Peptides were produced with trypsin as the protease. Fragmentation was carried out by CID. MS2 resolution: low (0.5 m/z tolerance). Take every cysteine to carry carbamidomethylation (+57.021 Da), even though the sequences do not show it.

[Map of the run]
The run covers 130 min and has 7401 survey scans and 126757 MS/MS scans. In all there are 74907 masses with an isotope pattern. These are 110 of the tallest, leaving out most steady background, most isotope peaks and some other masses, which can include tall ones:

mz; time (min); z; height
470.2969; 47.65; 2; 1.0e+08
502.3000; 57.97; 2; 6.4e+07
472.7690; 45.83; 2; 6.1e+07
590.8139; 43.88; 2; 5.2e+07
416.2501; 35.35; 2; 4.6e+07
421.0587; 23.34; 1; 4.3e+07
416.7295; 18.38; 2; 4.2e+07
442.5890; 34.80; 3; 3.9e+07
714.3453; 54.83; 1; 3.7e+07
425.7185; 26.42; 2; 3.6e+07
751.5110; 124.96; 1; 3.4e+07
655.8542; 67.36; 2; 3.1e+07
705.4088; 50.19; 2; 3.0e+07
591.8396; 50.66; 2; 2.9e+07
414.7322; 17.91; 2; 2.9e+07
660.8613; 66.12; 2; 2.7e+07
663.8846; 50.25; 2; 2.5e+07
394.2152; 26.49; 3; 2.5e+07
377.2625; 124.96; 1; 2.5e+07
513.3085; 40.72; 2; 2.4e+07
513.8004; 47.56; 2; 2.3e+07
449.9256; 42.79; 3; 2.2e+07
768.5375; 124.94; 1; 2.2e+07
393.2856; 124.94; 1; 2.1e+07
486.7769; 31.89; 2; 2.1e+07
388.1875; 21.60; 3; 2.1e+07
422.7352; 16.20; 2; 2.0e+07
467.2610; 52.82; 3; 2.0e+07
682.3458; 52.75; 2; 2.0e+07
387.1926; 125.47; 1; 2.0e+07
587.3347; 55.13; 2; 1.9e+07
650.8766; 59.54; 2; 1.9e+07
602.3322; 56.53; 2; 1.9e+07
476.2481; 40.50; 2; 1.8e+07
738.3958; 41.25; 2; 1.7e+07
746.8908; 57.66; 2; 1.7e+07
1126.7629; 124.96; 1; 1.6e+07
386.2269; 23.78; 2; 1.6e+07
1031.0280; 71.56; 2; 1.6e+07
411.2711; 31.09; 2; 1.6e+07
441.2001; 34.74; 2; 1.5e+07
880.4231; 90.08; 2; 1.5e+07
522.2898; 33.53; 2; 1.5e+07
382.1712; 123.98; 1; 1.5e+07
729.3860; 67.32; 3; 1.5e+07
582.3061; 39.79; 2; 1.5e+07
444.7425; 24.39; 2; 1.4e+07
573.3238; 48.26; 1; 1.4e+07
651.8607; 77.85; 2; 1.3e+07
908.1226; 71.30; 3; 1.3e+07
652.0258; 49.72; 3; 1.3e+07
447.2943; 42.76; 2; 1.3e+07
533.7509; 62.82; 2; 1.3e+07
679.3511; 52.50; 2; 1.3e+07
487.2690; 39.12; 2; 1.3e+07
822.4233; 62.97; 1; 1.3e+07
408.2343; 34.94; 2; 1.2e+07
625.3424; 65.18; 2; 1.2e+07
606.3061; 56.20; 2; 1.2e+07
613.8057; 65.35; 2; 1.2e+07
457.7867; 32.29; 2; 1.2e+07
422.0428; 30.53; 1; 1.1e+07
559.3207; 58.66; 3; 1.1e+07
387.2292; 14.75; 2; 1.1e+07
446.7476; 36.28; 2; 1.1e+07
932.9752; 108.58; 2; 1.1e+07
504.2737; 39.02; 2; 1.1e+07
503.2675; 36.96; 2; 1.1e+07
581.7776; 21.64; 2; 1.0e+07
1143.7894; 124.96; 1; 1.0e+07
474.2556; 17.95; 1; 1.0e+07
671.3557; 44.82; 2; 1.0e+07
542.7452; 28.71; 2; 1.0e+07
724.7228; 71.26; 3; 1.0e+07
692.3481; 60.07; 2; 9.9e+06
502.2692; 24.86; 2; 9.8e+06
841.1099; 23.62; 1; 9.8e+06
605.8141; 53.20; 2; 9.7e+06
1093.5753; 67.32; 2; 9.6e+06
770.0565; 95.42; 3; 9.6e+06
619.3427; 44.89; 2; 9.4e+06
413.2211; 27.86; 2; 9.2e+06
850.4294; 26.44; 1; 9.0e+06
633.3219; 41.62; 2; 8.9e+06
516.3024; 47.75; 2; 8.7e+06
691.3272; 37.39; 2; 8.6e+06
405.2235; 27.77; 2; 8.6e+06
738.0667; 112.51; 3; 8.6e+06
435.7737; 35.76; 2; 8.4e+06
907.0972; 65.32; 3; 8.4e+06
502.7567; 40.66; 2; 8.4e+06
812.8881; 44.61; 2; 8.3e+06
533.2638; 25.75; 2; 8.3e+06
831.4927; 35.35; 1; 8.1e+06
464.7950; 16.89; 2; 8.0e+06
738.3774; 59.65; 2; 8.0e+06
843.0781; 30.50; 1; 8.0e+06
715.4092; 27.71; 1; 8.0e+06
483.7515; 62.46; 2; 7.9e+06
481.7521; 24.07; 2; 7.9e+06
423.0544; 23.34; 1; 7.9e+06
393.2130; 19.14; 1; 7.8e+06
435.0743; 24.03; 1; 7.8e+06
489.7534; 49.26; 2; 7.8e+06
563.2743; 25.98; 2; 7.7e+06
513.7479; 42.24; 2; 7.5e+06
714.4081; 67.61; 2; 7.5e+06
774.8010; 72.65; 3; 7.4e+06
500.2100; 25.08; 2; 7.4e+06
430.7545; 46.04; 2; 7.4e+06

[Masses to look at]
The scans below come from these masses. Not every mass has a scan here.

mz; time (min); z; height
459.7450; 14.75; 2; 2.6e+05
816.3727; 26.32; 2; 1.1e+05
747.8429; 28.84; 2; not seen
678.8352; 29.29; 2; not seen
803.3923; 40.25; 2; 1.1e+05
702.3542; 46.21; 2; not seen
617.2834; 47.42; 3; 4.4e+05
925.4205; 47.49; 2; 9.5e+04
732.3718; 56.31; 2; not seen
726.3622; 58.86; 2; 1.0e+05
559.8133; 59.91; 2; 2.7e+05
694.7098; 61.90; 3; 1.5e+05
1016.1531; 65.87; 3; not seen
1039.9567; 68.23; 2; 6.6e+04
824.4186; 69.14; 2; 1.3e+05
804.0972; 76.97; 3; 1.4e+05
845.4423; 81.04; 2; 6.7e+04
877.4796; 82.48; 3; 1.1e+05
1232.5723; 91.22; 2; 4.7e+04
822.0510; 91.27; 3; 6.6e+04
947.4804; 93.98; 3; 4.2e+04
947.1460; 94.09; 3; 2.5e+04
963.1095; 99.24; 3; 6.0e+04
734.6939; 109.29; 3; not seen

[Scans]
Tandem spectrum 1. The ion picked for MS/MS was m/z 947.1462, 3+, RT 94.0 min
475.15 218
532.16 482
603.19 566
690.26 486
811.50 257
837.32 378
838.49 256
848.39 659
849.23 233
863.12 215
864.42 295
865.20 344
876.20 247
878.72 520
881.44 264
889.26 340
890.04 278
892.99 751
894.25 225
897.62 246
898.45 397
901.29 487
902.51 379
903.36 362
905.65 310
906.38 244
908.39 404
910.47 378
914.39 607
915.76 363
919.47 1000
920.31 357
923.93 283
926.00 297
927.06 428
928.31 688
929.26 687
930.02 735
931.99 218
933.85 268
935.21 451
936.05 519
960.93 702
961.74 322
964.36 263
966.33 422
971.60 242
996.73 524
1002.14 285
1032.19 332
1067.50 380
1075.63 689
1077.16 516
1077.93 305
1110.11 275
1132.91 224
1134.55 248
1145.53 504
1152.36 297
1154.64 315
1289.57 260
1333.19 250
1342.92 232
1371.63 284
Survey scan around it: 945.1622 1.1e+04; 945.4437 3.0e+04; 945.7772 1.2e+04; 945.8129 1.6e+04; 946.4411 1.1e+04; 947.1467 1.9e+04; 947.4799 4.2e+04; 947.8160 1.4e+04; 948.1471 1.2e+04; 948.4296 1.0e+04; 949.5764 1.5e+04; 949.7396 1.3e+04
Putative peptide: GYTVQDLAAPGAFEGIDIALFSAGGGVSR
Chance of being right: 85%
What each peak is:
ion	m/z
y5	475.15
y6	532.16
y7	603.19
y8	690.26
y9	837.32
y12	1134.55
y20^2+	960.93
y21^2+	996.73
y22^2+	1032.19
b9	919.47
b20^2+	1002.14
b21^2+	1075.63
b23^2+	1154.64
b27^2+	1289.57
b28^2+	1333.19
b22-H2O^2+	1110.11
b8 or y17^2+	848.39
y9 M+1	838.49
b9 M+1	920.31

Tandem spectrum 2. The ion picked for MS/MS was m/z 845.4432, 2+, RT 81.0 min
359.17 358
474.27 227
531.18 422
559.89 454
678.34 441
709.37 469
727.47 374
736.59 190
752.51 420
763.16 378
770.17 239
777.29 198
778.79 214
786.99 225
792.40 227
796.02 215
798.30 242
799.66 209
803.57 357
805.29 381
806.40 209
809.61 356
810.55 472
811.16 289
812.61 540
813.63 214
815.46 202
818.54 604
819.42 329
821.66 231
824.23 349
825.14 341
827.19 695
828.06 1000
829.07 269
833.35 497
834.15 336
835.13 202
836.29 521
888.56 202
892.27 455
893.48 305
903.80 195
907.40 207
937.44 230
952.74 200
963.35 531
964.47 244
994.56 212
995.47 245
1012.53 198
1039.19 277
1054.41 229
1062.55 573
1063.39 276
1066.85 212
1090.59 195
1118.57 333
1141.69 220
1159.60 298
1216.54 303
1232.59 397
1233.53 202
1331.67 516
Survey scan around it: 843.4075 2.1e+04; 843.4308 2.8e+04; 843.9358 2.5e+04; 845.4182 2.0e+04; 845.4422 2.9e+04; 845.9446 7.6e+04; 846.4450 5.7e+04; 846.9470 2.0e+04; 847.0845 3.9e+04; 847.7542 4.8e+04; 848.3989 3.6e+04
Putative peptide: SVTGLGLVADVFGDPSR
Chance of being right: 99%
What each peak is:
ion	m/z
y3	359.17
y4	474.27
y5	531.18
y6	678.34
y7	777.29
y8	892.27
y9	963.35
y10	1062.55
y12	1232.59
y15^2+	752.51
b8	727.47
b9	798.30
b11	1012.53
b12	1159.60
b13	1216.54
b14	1331.67
b8-H2O	709.37
b11-H2O	994.56
b12-H2O	1141.69
precursor-H2O^2+	836.29
y9 M+1	964.47
y10 M+1	1063.39
y12 M+1	1233.53

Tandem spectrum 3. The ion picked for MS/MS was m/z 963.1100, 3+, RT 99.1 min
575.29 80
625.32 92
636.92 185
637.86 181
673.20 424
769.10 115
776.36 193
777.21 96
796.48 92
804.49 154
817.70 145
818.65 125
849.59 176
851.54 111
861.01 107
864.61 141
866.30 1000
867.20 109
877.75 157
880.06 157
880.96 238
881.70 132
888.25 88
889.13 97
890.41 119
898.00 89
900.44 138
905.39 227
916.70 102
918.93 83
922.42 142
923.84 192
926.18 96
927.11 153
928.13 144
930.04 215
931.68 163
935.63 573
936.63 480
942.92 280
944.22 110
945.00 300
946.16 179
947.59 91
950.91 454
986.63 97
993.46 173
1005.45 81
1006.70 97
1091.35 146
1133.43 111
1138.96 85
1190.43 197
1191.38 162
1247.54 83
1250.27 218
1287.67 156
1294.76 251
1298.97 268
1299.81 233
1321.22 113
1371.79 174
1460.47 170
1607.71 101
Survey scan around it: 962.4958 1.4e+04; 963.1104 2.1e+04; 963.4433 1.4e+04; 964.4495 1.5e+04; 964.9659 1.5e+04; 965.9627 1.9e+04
Putative peptide: GLEPSEFEDSVAQAFFDLEN(+0.98)GSQELK
Chance of being right: 80%
What each peak is:
ion	m/z
y7	776.36
y8	905.39
y10	1133.43
y15^2+	849.59
y17^2+	942.92
y23^2+	1294.76
b10	1091.35
b11	1190.43
b14	1460.47
b15	1607.71
b15^2+	804.49
b16^2+	877.75
b17^2+	935.63
b23^2+	1250.27
y7 M+1	777.21
b11 M+1	1191.38

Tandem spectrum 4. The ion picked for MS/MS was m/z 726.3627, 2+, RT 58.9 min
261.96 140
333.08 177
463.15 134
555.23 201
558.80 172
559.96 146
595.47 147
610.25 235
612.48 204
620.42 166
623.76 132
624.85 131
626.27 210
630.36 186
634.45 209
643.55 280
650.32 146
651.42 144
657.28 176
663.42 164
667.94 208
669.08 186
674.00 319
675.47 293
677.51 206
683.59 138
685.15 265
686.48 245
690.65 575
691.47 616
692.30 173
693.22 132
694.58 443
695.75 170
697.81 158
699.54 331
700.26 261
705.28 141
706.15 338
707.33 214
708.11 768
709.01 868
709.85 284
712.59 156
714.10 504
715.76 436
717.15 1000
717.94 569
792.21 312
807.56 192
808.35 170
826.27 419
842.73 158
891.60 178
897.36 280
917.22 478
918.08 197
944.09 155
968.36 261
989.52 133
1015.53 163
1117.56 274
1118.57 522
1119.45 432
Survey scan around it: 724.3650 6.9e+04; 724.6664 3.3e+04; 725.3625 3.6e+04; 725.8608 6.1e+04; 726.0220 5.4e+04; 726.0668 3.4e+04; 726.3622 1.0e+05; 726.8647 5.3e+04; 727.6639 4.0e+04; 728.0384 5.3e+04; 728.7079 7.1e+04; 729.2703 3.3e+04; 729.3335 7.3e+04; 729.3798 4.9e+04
Putative peptide: LAIDAAATDFCVGK
Chance of being right: 90%
What each peak is:
ion	m/z
y4	463.15
y5	610.25
y7	826.27
y8	897.36
y9	968.36
y12^2+	634.45
b6	555.23
b7	626.27
b10	989.52
precursor-H2O^2+	717.15

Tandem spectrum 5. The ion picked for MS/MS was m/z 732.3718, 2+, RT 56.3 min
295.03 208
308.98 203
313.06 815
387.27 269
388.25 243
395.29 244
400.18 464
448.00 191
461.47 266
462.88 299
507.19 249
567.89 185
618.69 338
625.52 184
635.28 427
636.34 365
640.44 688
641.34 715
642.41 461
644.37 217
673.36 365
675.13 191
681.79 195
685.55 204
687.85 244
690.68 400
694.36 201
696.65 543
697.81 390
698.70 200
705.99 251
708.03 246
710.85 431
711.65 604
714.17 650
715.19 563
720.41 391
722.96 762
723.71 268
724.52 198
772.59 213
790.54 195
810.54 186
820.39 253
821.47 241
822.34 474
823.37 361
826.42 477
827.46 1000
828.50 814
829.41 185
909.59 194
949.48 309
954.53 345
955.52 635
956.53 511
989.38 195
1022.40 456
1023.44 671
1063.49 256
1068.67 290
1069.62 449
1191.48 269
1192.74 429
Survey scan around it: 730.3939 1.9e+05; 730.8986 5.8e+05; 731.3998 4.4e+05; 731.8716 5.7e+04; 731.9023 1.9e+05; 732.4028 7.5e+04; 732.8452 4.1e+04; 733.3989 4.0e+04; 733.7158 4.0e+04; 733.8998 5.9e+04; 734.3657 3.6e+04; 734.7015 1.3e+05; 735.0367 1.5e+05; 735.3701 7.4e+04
Putative peptide: LLESAEFCIQPR as its M+1 isotope
Chance of being right: 85%
What each peak is:
ion	m/z
y3	400.18
y5	673.36
y6	820.39
y7	949.48
y10^2+	618.69
b7	790.54
b9	1063.49
b10	1191.48
precursor-H2O^2+	722.96

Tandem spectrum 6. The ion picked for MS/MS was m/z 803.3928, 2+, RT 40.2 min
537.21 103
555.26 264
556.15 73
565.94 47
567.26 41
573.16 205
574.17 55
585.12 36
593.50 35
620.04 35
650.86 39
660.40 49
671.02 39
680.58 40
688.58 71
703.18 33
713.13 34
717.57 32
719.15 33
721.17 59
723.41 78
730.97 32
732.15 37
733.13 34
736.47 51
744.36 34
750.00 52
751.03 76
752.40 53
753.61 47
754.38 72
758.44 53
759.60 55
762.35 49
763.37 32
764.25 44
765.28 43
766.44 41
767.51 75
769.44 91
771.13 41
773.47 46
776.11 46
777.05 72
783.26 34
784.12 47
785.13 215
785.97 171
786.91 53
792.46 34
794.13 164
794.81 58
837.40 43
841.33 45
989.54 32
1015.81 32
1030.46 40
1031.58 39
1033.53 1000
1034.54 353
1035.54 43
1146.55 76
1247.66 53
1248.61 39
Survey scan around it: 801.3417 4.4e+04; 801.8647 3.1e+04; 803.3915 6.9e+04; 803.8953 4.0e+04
Putative peptide: TEGATLPVNTQMSEK
Chance of being right: 99%
What each peak is:
ion	m/z
y6	723.41
y7	837.40
y9	1033.53
y10	1146.55
y11	1247.66
b8	769.44
b6-H2O	555.26
precursor-H2O^2+	794.13
b6-H2O M+1	556.15
y9 M+1	1034.54
y11 M+1	1248.61

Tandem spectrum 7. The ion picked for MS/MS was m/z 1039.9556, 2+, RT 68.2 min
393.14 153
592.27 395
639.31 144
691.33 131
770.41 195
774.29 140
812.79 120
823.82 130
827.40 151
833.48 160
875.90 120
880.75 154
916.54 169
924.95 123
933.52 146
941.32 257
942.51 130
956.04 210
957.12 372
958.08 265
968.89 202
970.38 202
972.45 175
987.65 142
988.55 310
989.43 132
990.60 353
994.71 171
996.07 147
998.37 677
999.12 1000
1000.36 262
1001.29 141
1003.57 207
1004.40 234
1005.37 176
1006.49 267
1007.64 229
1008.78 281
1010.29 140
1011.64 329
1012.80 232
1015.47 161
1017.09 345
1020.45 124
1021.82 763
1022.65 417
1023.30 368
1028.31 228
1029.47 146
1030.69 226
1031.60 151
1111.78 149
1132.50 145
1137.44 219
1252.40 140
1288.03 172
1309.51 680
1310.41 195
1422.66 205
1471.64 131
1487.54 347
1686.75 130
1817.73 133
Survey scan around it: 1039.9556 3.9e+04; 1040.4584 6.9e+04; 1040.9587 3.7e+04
Putative peptide: SCVFYLGDSNNMVAQMSR
Chance of being right: 99%
What each peak is:
ion	m/z
y3	393.14
y5	592.27
y6	691.33
y10	1137.44
y11	1252.40
y12	1309.51
y13	1422.66
y16^2+	916.54
b6	770.41
b7	827.40
b13	1487.54
b15	1686.75
b16	1817.73
b5-H2O	639.31
y12 M+1	1310.41

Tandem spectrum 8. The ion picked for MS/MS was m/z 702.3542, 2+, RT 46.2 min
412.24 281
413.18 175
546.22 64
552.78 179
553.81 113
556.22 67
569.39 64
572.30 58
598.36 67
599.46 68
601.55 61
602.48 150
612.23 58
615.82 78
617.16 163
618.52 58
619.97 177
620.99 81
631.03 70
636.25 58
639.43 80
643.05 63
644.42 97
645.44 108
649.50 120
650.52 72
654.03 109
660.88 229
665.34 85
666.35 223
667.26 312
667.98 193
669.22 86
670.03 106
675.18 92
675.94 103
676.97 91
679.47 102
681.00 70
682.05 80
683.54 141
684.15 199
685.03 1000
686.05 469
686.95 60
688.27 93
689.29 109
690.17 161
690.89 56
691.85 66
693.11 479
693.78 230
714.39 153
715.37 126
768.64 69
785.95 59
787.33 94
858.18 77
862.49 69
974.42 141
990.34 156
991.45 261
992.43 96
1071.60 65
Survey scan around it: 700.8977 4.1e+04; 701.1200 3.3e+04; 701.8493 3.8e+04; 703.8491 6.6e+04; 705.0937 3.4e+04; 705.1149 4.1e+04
Putative peptide: SLASADELANVEGK
Chance of being right: 90%
What each peak is:
ion	m/z
y5	546.22
y6	617.16
y9	974.42
y12^2+	602.48
b8	787.33
b11	1071.60
y6-H2O	599.46
b5-H2O	412.24
precursor-H2O^2+	693.11

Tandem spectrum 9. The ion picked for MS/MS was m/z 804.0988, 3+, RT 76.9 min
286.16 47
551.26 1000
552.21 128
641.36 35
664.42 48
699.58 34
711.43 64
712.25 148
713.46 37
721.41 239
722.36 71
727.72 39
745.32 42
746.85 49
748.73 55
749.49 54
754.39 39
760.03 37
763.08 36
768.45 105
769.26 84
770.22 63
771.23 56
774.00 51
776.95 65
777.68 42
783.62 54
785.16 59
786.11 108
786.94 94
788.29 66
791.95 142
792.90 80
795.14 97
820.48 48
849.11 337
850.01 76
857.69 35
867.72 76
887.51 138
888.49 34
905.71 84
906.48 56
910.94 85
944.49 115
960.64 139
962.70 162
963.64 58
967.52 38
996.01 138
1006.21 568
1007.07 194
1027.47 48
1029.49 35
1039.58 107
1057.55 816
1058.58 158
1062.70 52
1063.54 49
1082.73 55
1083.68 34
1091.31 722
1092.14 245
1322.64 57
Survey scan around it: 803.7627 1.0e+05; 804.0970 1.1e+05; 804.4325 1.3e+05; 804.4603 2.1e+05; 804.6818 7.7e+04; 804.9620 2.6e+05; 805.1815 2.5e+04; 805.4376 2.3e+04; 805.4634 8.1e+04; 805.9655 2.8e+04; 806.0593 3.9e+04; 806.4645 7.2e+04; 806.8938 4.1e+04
Putative peptide: VEGLSNLSLVDIAAGGWHSAALTK as its M+1 isotope
Chance of being right: 99%
What each peak is:
ion	m/z
y10	1027.47
y14^2+	699.58
y17^2+	849.11
y18^2+	905.71
y19^2+	962.70
y20^2+	1006.21
y21^2+	1062.70
y22^2+	1091.31
b3	286.16
b18^2+	910.94
b15-H2O^2+	711.43

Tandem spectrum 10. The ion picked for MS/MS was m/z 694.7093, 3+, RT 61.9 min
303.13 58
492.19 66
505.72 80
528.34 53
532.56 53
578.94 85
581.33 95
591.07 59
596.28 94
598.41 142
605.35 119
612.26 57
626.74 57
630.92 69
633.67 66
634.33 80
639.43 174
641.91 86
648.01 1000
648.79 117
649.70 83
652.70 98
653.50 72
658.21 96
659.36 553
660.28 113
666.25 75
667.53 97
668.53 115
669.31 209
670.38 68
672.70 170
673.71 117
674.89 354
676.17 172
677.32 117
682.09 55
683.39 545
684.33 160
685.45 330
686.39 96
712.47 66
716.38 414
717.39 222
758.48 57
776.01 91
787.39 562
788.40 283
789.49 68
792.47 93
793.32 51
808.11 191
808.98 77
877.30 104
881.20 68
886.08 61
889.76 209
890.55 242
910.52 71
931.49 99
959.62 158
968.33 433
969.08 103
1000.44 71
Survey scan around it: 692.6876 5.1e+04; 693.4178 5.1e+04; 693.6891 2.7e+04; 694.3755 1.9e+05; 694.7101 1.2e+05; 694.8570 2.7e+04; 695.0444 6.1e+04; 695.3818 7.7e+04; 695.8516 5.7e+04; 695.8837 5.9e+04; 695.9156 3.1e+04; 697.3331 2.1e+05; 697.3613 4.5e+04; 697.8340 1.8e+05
Putative peptide: GAVLSHANFIANVAGQDLGVK as its M+1 isotope
Chance of being right: 99%
What each peak is:
ion	m/z
y3	303.13
y6	659.36
y7	716.38
y8	787.39
y10	1000.44
b10^2+	505.72
b12^2+	598.41
b13^2+	648.01
b14^2+	683.39
b16^2+	776.01
b20^2+	968.33
y6 M+1	660.28
y7 M+1	717.39
y8 M+1	788.40

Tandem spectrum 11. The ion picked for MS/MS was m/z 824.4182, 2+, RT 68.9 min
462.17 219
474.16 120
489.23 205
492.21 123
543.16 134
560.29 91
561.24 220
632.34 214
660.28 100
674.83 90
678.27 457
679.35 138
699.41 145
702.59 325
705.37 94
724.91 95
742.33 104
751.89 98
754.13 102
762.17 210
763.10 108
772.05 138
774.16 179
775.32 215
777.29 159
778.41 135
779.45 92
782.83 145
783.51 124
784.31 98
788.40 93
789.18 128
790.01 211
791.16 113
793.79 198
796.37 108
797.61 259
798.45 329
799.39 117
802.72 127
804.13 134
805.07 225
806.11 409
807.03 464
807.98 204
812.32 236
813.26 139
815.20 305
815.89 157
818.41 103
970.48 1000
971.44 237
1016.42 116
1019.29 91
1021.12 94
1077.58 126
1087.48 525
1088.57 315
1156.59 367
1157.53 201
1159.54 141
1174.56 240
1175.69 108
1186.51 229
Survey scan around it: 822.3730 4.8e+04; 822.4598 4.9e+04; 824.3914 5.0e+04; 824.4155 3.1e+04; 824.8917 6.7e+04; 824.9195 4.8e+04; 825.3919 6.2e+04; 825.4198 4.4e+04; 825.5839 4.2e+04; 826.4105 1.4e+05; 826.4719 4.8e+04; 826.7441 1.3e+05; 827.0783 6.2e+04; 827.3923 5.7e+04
Putative peptide: SYQIWPVTLAGPCR
Chance of being right: 99%
What each peak is:
ion	m/z
y4	489.23
y5	560.29
y9	970.48
y10	1156.59
y12^2+	699.41
b4	492.21
b5	678.27
b6	775.32
b10	1159.54
b4-H2O	474.16
b5-H2O	660.28
precursor-H2O^2+	815.20
b5 M+1	679.35
y9 M+1	971.44
y10 M+1	1157.53

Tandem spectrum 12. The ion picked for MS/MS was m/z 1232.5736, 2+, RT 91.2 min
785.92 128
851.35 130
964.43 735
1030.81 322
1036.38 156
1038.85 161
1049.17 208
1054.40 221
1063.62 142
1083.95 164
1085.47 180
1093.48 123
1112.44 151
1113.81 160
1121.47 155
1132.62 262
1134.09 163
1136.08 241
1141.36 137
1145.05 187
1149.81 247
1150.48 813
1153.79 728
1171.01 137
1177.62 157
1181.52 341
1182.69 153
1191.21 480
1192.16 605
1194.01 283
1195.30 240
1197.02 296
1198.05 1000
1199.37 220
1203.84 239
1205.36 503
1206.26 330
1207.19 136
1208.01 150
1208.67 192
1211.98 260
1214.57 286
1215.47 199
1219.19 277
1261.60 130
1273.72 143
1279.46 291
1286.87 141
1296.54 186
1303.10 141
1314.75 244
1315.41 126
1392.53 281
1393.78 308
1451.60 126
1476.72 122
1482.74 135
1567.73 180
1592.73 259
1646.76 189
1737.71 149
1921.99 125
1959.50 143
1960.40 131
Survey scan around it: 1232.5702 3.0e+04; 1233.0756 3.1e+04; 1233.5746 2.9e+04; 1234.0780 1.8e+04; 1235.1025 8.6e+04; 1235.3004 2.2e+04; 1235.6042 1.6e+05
Putative peptide: ASPSAEDLTSILESVGCEIDNEK
Chance of being right: 90%
What each peak is:
ion	m/z
y8	964.43
y9	1063.62
y10	1150.48
y11	1279.46
y12	1392.53
y14	1592.73
y17	1921.99
y21^2+	1153.79
y22^2+	1197.02
b13	1314.75
y11-H2O	1261.60
b11-H2O	1054.40
b13-H2O	1296.54
b15-H2O	1482.74

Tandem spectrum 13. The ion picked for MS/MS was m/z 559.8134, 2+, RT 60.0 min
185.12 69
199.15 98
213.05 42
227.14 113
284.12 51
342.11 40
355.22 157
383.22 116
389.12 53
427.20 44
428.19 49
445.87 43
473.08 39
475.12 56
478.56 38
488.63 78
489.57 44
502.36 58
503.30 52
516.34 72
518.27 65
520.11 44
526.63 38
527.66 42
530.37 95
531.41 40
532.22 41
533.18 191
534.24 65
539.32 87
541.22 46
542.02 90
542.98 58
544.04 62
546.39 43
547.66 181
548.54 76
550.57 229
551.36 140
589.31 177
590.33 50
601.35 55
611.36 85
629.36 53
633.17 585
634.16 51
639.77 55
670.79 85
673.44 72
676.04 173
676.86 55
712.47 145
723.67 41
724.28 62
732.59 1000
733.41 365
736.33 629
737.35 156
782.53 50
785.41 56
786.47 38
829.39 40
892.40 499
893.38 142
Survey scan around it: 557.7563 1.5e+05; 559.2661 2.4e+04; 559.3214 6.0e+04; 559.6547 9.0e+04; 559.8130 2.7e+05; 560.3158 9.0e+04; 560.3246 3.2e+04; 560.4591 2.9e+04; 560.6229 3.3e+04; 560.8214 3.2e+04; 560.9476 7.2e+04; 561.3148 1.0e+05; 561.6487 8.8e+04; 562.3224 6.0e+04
Putative peptide: LLGVFAEVDR
Chance of being right: 99%
What each peak is:
ion	m/z
y3	389.12
y4	518.27
y5	589.31
y6	736.33
y8	892.40
b2	227.14
b3	284.12
b4	383.22
b5	530.37
b6	601.35
b8	829.39
b7-H2O	712.47
a2	199.15
a4	355.22
b5 M+1	531.41
y5 M+1	590.33
y6 M+1	737.35
y8 M+1	893.38

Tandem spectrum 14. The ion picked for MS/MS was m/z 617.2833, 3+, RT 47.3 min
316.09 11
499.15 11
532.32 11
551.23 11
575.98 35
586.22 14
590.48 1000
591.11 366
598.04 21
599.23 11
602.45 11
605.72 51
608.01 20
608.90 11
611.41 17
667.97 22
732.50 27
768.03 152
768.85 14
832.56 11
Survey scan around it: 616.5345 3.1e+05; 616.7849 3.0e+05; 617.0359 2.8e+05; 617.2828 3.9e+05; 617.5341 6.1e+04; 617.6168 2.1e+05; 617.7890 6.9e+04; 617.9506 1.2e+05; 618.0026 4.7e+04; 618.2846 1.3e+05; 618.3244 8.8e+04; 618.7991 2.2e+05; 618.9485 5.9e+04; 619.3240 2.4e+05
Putative peptide: WEAELASPNDDGFDRK
Chance of being right: 90%
What each peak is:
ion	m/z
y10^2+	575.98
y12^2+	667.97
y13^2+	732.50
y14^2+	768.03
b11-H2O^2+	605.72

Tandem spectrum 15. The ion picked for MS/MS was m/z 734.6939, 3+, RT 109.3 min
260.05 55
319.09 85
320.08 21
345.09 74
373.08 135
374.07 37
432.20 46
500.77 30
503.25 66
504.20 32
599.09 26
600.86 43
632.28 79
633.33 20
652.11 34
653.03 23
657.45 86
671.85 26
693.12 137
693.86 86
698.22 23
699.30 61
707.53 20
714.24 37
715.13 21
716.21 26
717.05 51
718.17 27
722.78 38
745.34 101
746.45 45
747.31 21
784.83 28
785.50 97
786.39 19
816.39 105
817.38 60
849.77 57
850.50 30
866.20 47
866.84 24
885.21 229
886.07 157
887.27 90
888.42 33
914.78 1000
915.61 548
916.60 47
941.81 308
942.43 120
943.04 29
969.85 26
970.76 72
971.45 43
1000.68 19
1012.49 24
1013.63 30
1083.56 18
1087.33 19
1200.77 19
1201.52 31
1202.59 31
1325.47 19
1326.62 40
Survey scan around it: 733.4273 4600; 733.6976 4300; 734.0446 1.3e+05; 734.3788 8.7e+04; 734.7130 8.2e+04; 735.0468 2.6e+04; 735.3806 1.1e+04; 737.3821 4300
Putative peptide: VSWEKIAGELSLEEGAPSSN(+0.98)P as its M+1 isotope
Chance of being right: 25%
Alternatives: VSWEKIAGELSLEEGAPSSNP as its M+2 isotope (prob. 20%)
What each peak is, taking the likeliest candidate:
ion	m/z
y12	1201.52
y18^2+	914.78
b3	373.08
b9^2+	500.77
b11	1200.77
b11^2+	600.86
b12^2+	657.45
b18^2+	942.43
b3 M+1	374.07

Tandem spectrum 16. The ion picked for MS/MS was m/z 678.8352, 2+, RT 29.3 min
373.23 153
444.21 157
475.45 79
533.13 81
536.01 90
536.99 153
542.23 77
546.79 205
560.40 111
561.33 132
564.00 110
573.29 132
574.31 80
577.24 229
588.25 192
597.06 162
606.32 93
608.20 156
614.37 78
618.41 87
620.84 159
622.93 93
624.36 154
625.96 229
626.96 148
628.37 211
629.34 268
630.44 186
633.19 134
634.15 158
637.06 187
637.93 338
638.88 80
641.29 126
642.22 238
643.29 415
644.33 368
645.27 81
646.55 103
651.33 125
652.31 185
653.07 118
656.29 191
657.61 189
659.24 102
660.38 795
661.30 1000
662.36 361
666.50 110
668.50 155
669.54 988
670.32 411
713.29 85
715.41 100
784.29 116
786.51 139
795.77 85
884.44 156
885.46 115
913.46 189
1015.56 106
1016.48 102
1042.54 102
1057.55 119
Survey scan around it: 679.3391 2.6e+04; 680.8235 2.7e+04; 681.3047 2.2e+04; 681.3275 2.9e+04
Putative peptide: AEVAAEAAAEEPAK
Chance of being right: 99%
What each peak is:
ion	m/z
y4	444.21
y5	573.29
y7	715.41
y8	786.51
y11	1057.55
y13^2+	643.29
b7	642.22
b8	713.29
b9	784.29
b10	913.46
b11	1042.54
b7-H2O	624.36
a7	614.37
precursor-H2O^2+	669.54

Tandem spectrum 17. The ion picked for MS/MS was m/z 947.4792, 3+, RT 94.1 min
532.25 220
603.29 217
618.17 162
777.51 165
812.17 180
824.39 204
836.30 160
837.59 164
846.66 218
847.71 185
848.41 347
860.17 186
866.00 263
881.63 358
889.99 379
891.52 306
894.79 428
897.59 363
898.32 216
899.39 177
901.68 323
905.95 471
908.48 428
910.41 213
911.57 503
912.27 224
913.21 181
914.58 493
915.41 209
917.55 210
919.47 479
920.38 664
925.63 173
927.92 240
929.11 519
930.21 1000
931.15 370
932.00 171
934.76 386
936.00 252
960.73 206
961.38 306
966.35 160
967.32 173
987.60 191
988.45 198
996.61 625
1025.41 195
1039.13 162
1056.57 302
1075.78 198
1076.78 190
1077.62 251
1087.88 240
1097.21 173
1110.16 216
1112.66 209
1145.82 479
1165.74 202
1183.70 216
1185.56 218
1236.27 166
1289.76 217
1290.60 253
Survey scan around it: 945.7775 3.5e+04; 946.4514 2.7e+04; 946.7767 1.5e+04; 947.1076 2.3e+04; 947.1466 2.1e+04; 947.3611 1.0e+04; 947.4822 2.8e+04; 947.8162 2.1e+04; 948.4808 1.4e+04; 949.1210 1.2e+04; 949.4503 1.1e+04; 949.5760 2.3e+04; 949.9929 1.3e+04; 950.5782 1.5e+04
Putative peptide: GYTVQDLAAPGAFEGIDIALFSAGGGVSR as its M+1 isotope
Chance of being right: 60%
What each peak is:
ion	m/z
y6	532.25
y7	603.29
y9	837.59
y20^2+	961.38
y21^2+	996.61
b7	777.51
b9	919.47
b21^2+	1075.78
b27^2+	1289.76
b22-H2O^2+	1110.16
b8 or y17^2+	848.41
b23-H2O^2+ or y24^2+	1145.82

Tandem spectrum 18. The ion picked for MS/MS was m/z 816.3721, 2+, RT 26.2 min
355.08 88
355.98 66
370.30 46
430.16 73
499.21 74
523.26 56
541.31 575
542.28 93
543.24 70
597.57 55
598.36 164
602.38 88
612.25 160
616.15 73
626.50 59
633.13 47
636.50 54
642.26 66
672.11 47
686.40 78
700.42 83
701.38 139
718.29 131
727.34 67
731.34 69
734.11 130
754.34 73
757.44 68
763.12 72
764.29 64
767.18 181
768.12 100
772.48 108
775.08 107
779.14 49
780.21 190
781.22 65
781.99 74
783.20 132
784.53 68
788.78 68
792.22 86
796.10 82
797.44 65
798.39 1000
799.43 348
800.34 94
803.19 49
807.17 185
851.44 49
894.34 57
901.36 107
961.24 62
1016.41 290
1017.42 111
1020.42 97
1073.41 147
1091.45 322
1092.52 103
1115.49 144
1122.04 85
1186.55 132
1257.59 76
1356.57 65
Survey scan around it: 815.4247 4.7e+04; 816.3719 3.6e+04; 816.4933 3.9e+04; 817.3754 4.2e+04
Putative peptide: ESSAAAVDSSDAPPAEK
Chance of being right: 99%
What each peak is:
ion	m/z
y5	541.31
y6	612.25
y7	727.34
y9	901.36
y10	1016.41
y11	1115.49
y12	1186.55
y13	1257.59
b7	616.15
b8	731.34
b11	1020.42
b12	1091.45
b15	1356.57
y5-H2O	523.26
y8-NH3	797.44
b6-H2O	499.21
b7-H2O	598.36
b12-H2O	1073.41
precursor-H2O^2+	807.17
y5 M+1	542.28
y10 M+1	1017.42
b12 M+1	1092.52

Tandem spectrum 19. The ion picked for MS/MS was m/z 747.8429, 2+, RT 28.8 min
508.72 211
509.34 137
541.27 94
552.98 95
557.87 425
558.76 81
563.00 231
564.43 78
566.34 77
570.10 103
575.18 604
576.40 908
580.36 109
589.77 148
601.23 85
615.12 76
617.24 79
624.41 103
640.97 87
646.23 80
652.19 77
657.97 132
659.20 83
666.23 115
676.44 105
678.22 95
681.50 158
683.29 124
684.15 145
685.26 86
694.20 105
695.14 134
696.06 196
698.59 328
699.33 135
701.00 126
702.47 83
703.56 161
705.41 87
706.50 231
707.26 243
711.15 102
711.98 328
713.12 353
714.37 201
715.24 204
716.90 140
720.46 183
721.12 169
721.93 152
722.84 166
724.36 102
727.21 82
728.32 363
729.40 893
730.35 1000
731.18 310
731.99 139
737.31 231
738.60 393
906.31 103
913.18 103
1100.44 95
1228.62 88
Putative peptide: HEQGEAFAASGYAR as its M+1 isotope
Chance of being right: 70%
What each peak is:
ion	m/z
y6	624.41
b6	652.19
b5-NH3	564.43
precursor-H2O^2+	738.60

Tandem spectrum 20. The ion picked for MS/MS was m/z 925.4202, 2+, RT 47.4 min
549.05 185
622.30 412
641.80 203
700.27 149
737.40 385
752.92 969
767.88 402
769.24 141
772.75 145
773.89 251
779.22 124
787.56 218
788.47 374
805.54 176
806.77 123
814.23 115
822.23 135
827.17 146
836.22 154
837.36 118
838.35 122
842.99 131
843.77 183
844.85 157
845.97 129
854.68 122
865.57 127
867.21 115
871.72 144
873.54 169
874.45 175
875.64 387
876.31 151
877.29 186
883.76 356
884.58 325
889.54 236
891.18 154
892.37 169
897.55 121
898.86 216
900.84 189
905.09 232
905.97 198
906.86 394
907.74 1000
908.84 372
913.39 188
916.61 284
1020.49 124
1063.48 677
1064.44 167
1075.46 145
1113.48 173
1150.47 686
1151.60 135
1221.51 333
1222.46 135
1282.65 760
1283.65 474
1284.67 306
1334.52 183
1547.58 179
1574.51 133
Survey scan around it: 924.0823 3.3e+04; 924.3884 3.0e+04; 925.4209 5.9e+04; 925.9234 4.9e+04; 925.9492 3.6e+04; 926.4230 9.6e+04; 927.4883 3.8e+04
Putative peptide: WEAELASPNDDGFDRK
Chance of being right: 99%
What each peak is:
ion	m/z
y5	622.30
y6	737.40
y9	1063.48
y10	1150.47
y11	1221.51
y12	1334.52
y14^2+	767.88
b6	700.27
b10	1113.48
b14	1547.58
precursor-H2O^2+	916.61
y9 M+1	1064.44
y10 M+1	1151.60
y11 M+1	1222.46

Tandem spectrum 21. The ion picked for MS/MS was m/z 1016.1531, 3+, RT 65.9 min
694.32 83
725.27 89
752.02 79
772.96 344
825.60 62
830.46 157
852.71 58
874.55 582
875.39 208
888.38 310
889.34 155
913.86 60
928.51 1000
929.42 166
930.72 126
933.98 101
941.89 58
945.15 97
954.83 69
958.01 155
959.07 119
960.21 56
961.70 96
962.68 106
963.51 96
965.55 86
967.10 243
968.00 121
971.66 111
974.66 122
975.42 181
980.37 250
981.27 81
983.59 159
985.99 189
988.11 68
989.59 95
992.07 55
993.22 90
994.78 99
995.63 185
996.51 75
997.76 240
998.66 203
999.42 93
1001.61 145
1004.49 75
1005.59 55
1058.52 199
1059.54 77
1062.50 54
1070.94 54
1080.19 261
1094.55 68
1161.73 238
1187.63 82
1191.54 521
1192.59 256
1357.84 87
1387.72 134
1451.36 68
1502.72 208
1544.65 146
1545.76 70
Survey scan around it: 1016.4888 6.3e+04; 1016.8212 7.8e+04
Putative peptide: GLVVGLNHNTGEPVDPEMEGIYDNYSVK
Chance of being right: 90%
What each peak is:
ion	m/z
y6	725.27
y7	888.38
y8	1001.61
y9	1058.52
y10	1187.63
y13	1544.65
y13^2+	772.96
y14^2+	830.46
y16^2+	928.51
y17^2+	993.22
y23^3+	874.55
b11	1062.50
b12	1191.54
b14	1387.72
b14^2+	694.32
b15	1502.72
b15^2+	752.02
b18^2+	930.72
b21^2+	1080.19
b22^2+	1161.73
b25^2+	1357.84
b19-H2O^2+	985.99
y7 M+1	889.34
y9 M+1	1059.54
b12 M+1	1192.59
y13 M+1	1545.76

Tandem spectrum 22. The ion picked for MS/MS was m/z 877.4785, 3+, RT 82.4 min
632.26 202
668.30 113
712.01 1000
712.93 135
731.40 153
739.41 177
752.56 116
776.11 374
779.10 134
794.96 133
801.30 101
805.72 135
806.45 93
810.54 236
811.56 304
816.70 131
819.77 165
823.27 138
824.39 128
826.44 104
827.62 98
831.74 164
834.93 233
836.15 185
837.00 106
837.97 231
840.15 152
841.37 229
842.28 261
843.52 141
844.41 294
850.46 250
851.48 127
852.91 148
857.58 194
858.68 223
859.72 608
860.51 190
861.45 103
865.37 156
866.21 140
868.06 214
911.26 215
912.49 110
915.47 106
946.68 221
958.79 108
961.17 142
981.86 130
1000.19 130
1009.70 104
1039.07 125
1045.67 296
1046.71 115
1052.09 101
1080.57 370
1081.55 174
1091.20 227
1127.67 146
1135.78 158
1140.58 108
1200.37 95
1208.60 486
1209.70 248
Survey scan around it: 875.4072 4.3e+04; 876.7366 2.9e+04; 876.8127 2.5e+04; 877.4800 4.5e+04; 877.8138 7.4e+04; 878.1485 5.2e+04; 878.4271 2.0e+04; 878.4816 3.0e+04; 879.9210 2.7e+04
Putative peptide: AALAEVLAAAQAQPQGPGAALVTVAEGR
Chance of being right: 90%
What each peak is:
ion	m/z
y6	632.26
y7	731.40
y8	844.41
y9	915.47
y12	1140.58
y15^2+	712.01
y16^2+	776.11
y17^2+	811.56
y20^2+	946.68
b7	668.30
b8	739.41
b12	1080.57
b13	1208.60
b22^2+	1000.19
b25^2+	1135.78
y8-H2O	826.44
b12 M+1	1081.55
b13 M+1	1209.70

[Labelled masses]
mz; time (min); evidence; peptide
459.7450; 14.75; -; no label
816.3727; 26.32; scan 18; ESSAAAVDSSDAPPAEK
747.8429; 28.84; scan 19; HEQGEAFAASGYAR as its M+1 isotope (uncertain)
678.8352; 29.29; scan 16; AEVAAEAAAEEPAK
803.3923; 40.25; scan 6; TEGATLPVNTQMSEK
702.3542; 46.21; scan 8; SLASADELANVEGK
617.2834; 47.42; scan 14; WEAELASPNDDGFDRK
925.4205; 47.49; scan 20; WEAELASPNDDGFDRK
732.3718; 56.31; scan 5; LLESAEFCIQPR as its M+1 isotope
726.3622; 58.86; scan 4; LAIDAAATDFCVGK
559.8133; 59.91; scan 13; LLGVFAEVDR
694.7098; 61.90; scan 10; GAVLSHANFIANVAGQDLGVK as its M+1 isotope
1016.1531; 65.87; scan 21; GLVVGLNHNTGEPVDPEMEGIYDNYSVK
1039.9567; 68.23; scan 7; SCVFYLGDSNNMVAQMSR
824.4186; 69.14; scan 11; SYQIWPVTLAGPCR
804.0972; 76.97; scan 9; VEGLSNLSLVDIAAGGWHSAALTK as its M+1 isotope
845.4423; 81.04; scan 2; SVTGLGLVADVFGDPSR
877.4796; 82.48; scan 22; AALAEVLAAAQAQPQGPGAALVTVAEGR
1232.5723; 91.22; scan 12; ASPSAEDLTSILESVGCEIDNEK
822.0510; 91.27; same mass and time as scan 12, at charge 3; ASPSAEDLTSILESVGCEIDNEK
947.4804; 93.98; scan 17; GYTVQDLAAPGAFEGIDIALFSAGGGVSR as its M+1 isotope (uncertain)
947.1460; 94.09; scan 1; GYTVQDLAAPGAFEGIDIALFSAGGGVSR
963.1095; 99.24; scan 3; GLEPSEFEDSVAQAFFDLEN(+0.98)GSQELK (uncertain)
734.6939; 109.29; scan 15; VSWEKIAGELSLEEGAPSSN(+0.98)P as its M+1 isotope (only a guess)